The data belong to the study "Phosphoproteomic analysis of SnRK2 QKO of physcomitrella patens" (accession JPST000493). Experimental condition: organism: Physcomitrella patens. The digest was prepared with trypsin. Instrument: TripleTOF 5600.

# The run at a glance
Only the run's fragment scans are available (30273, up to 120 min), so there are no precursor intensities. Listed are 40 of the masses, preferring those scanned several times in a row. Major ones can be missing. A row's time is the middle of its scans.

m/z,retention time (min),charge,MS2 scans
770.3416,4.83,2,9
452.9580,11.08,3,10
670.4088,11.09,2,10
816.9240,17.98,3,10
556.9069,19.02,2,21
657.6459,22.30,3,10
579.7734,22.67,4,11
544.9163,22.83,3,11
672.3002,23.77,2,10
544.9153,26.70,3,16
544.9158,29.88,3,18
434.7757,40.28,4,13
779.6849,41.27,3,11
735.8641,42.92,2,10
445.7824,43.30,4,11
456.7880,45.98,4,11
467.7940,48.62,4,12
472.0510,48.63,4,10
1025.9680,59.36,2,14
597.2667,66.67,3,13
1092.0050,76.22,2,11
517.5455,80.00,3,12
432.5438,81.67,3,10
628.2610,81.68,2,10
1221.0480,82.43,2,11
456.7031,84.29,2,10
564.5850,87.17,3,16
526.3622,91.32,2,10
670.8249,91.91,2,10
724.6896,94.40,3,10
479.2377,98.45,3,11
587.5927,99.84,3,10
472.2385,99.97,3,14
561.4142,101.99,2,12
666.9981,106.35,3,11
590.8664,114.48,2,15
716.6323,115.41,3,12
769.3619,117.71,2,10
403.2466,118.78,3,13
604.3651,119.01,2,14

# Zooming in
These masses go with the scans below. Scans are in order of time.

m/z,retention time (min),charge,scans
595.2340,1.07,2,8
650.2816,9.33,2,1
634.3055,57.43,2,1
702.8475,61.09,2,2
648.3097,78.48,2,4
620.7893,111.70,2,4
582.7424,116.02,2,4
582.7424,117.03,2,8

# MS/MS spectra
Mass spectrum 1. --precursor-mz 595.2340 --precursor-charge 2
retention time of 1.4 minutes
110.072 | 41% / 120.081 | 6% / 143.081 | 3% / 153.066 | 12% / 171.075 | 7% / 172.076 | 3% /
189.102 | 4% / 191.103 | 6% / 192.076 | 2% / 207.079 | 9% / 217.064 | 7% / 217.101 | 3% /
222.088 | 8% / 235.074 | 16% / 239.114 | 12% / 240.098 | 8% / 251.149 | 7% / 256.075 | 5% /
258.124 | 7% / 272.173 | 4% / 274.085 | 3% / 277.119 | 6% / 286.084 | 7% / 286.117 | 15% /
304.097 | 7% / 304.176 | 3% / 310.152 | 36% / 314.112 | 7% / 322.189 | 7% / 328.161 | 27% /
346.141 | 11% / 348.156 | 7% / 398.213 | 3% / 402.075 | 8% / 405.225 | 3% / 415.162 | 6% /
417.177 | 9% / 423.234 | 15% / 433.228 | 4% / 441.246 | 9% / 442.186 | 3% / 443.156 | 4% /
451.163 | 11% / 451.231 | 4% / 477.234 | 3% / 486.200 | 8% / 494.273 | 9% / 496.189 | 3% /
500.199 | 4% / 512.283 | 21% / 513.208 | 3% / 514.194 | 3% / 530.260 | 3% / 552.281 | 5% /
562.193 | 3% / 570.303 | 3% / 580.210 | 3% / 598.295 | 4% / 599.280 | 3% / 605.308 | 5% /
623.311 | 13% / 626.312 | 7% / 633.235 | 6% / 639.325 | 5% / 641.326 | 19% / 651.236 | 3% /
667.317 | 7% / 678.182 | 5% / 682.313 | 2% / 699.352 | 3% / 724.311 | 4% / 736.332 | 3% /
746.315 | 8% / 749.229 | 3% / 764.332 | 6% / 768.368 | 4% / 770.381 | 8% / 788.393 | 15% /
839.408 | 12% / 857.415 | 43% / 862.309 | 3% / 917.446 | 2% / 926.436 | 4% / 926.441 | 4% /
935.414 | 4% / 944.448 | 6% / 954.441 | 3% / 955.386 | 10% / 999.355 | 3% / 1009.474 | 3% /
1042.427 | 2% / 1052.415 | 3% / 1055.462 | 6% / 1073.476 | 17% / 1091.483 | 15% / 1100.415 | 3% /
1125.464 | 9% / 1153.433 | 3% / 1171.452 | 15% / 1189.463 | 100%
Candidates:
#1 M(+15.99)SS(+79.97)FTLS(+79.97)LK [0.80]
#2 M(+15.99)SSFT(+79.97)LS(+79.97)LK [0.10]
#3 M(+15.99)SS(+79.97)FT(+79.97)LSLK [0.05]
These differ only in where the modification sits.
Fragment matches for the leading candidate: y5 = 641.33; y6 = 788.39; y7 = 955.39; y8 = 1042.43; b2 = 235.07; b3 = 402.08; y5-H2O = 623.31; y6-H2O = 770.38; y7-H3PO4 = 857.42; y8-H3PO4 = 944.45; y8-NH3^2 = 513.21; b2-CH4SO = 171.08; b2-H2O = 217.06; b3-H3PO4 = 304.10; b4-H3PO4 = 451.16; a2 = 207.08; precursor = 1189.46; immonium F = 120.08

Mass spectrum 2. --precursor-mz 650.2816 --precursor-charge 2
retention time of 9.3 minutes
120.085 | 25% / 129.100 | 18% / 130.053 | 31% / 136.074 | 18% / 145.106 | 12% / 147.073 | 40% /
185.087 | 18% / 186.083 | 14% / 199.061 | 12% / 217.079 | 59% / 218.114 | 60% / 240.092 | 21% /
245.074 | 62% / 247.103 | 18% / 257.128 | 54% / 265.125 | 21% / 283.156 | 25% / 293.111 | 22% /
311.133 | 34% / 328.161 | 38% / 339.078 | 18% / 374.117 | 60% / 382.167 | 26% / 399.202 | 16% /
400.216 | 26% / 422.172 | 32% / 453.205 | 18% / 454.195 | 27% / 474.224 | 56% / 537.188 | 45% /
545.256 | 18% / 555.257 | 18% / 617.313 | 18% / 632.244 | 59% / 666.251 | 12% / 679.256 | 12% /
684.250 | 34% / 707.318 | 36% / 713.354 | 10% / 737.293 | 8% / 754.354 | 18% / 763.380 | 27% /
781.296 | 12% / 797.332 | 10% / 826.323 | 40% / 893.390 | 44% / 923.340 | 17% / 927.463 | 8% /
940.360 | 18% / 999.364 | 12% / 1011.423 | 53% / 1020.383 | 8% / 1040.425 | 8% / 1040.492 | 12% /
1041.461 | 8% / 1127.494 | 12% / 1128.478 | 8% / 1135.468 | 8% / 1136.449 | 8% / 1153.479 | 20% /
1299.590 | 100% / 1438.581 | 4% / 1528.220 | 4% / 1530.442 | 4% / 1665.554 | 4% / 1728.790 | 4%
Candidates:
#1 DEEYFAANAAAQ [0.90]
Fragment matches: y2 = 218.11; y5 = 474.22; y8 = 763.38; b2 = 245.07; b3 = 374.12; b4 = 537.19; b5 = 684.25; b7 = 826.32; b8 = 940.36; b9 = 1011.42; b11 = 1153.48; b5-H2O = 666.25; b8-NH3 = 923.34; b11-H2O = 1135.47; b11-NH3 = 1136.45; a2 = 217.08; internal AANA = 328.16; immonium Y = 136.07

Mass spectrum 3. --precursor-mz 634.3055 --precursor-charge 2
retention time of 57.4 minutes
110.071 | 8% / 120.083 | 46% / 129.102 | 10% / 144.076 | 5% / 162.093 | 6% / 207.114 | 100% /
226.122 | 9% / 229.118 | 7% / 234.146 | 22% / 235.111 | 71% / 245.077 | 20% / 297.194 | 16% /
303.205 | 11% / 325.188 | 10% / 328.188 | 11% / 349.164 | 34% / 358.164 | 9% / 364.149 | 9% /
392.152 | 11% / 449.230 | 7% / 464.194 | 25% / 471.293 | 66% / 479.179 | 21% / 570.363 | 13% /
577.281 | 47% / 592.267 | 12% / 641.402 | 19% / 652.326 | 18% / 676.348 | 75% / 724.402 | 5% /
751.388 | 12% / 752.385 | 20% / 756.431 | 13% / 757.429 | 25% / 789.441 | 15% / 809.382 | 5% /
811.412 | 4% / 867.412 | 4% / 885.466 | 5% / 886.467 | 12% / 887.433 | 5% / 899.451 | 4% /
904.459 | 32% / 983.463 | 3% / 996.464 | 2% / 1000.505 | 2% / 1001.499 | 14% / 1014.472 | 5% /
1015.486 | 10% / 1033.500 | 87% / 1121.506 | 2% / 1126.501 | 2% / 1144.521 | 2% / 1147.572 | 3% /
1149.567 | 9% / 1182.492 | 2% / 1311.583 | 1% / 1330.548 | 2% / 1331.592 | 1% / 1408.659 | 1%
Candidates:
#1 SFEDIVLDDSK [0.99]
Fragment matches: y2 = 234.15; y4 = 464.19; y5 = 577.28; y6 = 676.35; y7 = 789.44; y8 = 904.46; y9 = 1033.50; b2 = 235.11; b3 = 364.15; b4 = 479.18; b5 = 592.27; b10 = 1121.51; y1-H2O = 129.10; y8-H2O = 886.47; y8-NH3 = 887.43; y9-H2O = 1015.49; a2 = 207.11; internal DI = 229.12; internal ED = 245.08; internal DIV = 328.19; immonium F = 120.08
Another precursor seems to contribute: GFPHNVVFDEDAVPAGVK [z=3] - y3 = 303.21; y5 = 471.29; y6 = 570.36; y7 = 641.40; b7 = 751.39; y9 = 885.47

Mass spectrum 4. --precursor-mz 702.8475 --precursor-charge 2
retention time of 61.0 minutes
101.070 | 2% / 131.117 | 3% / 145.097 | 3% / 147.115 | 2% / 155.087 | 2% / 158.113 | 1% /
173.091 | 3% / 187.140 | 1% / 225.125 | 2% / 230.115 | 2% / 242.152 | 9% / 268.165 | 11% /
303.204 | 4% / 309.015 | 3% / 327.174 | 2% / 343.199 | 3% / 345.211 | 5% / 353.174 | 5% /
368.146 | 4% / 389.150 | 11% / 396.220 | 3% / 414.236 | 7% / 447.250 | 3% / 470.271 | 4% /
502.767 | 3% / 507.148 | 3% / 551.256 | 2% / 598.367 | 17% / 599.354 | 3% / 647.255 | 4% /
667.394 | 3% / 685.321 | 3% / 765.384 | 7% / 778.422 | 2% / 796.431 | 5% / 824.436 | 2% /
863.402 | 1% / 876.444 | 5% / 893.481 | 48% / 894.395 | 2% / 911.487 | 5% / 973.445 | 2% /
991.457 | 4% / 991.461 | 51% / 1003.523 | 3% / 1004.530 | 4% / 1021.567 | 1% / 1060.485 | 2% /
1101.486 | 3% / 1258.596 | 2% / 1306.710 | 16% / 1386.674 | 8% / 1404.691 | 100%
Candidates:
#1 ATLQPES(+79.97)PRPTK [0.99]
Fragment matches: y1 = 147.12; y3 = 345.21; y5 = 598.37; y7 = 894.40; y8 = 991.46; b2 = 173.09; b4 = 414.24; b9 = 1060.49; b11 = 1258.60; y6-H3PO4 = 667.39; y7-H3PO4 = 796.43; y8-H3PO4 = 893.48; y8-H2O = 973.45; y8-H3PO4^2 = 447.25; y9-H2O^2 = 551.26; b3-H2O = 268.17; b4-H2O = 396.22; a2 = 145.10; precursor = 1404.69; internal LQ = 242.15; internal TLQ = 343.20; internal PES(+79.97)PR = 647.26; immonium Q = 101.07

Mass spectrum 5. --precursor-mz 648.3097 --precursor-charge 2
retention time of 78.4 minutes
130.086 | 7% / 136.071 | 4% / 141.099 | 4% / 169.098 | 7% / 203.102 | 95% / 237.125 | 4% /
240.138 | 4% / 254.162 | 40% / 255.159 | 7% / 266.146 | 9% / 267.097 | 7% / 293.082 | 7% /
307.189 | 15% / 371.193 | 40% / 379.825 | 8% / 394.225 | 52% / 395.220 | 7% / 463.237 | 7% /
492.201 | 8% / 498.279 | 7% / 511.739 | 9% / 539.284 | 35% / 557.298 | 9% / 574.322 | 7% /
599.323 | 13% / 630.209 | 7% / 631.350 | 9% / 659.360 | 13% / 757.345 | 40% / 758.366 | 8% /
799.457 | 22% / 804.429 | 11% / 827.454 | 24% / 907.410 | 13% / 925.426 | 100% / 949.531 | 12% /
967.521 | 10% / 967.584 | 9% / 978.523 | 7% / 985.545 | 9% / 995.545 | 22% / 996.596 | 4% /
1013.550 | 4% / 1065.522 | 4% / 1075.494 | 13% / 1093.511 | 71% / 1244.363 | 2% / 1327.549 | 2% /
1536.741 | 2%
Candidates:
#1 RPAS(+79.97)PPAPAPAPS [0.99]
Fragment matches: y2 = 203.10; y4 = 371.19; y6 = 539.28; y9 = 804.43; b2 = 254.16; b4 = 492.20; b7 = 757.35; b9 = 925.43; b10^2 = 511.74; b11 = 1093.51; b3-H2O = 307.19; b4-H3PO4 = 394.23; b7-H3PO4 = 659.36; b9-H3PO4 = 827.45; b9-H2O = 907.41; b11-H3PO4 = 995.55; b11-H2O = 1075.49; b11-H3PO4^2 = 498.28; a11 = 1065.52; precursor-H3PO4^2 = 599.32; internal PA = 169.10

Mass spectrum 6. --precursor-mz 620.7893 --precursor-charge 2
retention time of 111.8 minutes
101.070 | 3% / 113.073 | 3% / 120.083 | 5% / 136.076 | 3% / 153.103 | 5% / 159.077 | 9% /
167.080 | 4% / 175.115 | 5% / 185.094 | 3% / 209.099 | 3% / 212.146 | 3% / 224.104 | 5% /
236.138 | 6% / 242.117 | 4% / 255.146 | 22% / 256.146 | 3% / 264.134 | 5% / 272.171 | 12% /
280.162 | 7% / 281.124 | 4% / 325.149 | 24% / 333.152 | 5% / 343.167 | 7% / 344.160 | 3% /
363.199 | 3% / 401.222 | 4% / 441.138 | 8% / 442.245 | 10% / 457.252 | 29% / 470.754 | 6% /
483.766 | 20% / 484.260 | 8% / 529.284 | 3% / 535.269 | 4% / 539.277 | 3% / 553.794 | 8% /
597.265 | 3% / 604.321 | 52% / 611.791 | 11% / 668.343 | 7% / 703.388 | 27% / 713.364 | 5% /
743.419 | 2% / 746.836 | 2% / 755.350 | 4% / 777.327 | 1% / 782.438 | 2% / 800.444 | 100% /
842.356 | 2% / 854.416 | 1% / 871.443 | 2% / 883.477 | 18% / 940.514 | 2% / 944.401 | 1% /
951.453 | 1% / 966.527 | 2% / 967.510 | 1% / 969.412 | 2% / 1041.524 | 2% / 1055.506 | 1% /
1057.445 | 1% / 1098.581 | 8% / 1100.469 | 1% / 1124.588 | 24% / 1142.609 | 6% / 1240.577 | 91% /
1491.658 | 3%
Candidates:
#1 TGTT(+79.97)PVFGQPR [0.99]
Fragment matches: y2 = 272.17; y4 = 457.25; y5 = 604.32; y6 = 703.39; y7 = 800.44; b2 = 159.08; b4 = 441.14; b9 = 969.41; y2-NH3 = 255.15; y8-H3PO4 = 883.48; y8-H3PO4^2 = 442.25; b3-H2O = 242.12; b4-H3PO4 = 343.17; b6-H3PO4 = 539.28; b9-H3PO4 = 871.44; precursor-H2O^2 = 611.79; precursor = 1240.58; immonium Q = 101.07; immonium F = 120.08

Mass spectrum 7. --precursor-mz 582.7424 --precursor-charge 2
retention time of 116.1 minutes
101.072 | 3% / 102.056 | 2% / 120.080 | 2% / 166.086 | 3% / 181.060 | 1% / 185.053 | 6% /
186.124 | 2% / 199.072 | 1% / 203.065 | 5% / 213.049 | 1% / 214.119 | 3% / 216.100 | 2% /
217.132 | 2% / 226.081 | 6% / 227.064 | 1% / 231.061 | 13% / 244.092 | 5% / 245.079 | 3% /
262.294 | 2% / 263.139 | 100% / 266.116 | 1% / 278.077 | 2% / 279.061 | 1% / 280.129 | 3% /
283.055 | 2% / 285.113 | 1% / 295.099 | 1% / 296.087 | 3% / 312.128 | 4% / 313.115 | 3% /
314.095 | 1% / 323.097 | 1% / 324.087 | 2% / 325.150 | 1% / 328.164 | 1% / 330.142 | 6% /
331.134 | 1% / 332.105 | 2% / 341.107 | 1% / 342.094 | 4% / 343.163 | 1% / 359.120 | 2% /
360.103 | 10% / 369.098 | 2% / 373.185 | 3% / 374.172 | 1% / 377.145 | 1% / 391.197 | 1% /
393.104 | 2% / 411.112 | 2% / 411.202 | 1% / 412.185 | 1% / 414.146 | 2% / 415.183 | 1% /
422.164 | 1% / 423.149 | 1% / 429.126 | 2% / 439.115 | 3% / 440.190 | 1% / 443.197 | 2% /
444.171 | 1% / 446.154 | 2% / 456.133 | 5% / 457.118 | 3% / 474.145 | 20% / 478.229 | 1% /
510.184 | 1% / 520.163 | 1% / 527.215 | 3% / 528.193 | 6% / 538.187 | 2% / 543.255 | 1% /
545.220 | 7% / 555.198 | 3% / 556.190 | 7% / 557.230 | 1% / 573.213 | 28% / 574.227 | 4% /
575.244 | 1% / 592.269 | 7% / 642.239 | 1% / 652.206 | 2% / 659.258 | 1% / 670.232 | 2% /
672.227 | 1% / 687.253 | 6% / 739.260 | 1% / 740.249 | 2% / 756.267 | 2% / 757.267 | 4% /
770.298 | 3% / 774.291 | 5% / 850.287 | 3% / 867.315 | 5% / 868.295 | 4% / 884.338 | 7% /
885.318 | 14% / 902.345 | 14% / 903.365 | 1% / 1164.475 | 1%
Candidates:
#1 (-17.03)-QFAYVVS(+79.97)C(+57.02)K [0.45]
#2 EDDNVAESER with an M+1 precursor [0.05]
More than one sequence is compatible with the scan.
Fragment matches for the leading candidate: y3 = 474.15; y4 = 573.21; b3 = 330.14; b5 = 592.27; y3-H2O = 456.13; y3-NH3 = 457.12; y4-H2O = 555.20; y4-NH3 = 556.19; b3-NH3 = 313.12; b5-NH3 = 575.24; precursor-NH3^2 = 574.23; precursor = 1164.48; immonium Q = 101.07; immonium F = 120.08

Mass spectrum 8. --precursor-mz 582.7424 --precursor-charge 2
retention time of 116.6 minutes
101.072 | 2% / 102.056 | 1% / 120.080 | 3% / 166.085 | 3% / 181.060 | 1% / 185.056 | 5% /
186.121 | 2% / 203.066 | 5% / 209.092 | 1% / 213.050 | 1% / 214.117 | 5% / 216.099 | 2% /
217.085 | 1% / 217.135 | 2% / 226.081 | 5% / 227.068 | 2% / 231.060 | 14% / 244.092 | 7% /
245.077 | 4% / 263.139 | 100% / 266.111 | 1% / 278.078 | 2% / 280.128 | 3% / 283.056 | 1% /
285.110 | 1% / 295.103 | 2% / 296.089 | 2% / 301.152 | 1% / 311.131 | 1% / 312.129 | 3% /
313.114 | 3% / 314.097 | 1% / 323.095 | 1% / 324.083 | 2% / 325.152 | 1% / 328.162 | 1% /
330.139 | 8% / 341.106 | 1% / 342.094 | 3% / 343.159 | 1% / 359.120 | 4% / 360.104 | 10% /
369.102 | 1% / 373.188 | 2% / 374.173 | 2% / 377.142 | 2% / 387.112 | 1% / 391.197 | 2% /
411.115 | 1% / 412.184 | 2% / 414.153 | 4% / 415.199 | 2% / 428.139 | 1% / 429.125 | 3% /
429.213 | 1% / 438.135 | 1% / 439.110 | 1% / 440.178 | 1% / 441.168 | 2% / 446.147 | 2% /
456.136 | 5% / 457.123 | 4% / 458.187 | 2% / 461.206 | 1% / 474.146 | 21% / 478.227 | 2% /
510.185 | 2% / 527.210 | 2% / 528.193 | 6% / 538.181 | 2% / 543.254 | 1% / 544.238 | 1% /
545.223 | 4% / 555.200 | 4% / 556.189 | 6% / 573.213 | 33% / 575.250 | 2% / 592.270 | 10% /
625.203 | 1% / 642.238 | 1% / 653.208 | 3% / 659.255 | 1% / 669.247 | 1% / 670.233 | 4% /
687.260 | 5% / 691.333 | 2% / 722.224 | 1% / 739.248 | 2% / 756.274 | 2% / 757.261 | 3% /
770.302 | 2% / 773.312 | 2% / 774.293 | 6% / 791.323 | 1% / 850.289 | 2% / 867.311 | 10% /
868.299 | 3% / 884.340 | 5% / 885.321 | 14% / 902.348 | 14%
Candidates:
#1 (-17.03)-QFAYVVS(+79.97)C(+57.02)K [0.30]
#2 (-17.03)-QFAY(+79.97)VVSC(+57.02)K [0.05]
These differ only in where the modification sits.
Fragment matches for the leading candidate: y3 = 474.15; y4 = 573.21; b3 = 330.14; b5 = 592.27; b6 = 691.33; y3-H2O = 456.14; y3-NH3 = 457.12; y4-H2O = 555.20; y4-NH3 = 556.19; y8-H3PO4^2 = 478.23; b3-H2O = 312.13; b3-NH3 = 313.11; b5-NH3 = 575.25; immonium F = 120.08

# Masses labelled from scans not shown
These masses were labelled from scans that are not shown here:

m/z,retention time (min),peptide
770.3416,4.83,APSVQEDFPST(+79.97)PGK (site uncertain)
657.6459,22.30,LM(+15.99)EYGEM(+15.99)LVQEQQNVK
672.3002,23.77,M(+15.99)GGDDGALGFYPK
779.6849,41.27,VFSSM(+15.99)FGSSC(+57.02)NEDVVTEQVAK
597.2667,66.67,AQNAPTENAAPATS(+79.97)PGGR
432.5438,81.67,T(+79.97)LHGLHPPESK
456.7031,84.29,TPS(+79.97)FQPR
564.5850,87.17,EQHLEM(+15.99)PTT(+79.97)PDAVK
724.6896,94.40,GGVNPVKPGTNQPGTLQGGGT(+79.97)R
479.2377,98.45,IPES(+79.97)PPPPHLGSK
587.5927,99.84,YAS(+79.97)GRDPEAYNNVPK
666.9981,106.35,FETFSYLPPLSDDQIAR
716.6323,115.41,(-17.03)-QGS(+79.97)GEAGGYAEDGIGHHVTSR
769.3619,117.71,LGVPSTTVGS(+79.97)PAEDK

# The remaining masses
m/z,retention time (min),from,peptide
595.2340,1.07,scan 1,M(+15.99)SS(+79.97)FTLS(+79.97)LK (site uncertain)
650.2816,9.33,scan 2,DEEYFAANAAAQ
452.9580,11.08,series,"probably a PEG-type polymer or detergent, one of a series 44.026 Da apart in neutral mass"
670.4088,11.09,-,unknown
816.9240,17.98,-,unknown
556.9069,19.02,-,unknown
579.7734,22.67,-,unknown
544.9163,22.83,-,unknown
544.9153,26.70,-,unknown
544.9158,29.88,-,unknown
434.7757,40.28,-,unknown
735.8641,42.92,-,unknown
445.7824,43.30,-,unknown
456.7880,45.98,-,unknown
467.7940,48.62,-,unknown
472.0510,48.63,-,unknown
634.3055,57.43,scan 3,SFEDIVLDDSK
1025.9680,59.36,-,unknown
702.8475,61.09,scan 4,ATLQPES(+79.97)PRPTK
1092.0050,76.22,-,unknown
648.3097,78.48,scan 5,RPAS(+79.97)PPAPAPAPS
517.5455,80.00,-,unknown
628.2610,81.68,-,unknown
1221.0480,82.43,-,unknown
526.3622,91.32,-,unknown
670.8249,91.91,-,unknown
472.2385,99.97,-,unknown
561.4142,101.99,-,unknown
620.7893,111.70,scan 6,TGTT(+79.97)PVFGQPR
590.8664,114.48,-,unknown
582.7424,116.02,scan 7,(-17.03)-QFAYVVS(+79.97)C(+57.02)K (only a guess)
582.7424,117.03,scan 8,(-17.03)-QFAYVVS(+79.97)C(+57.02)K (only a guess)
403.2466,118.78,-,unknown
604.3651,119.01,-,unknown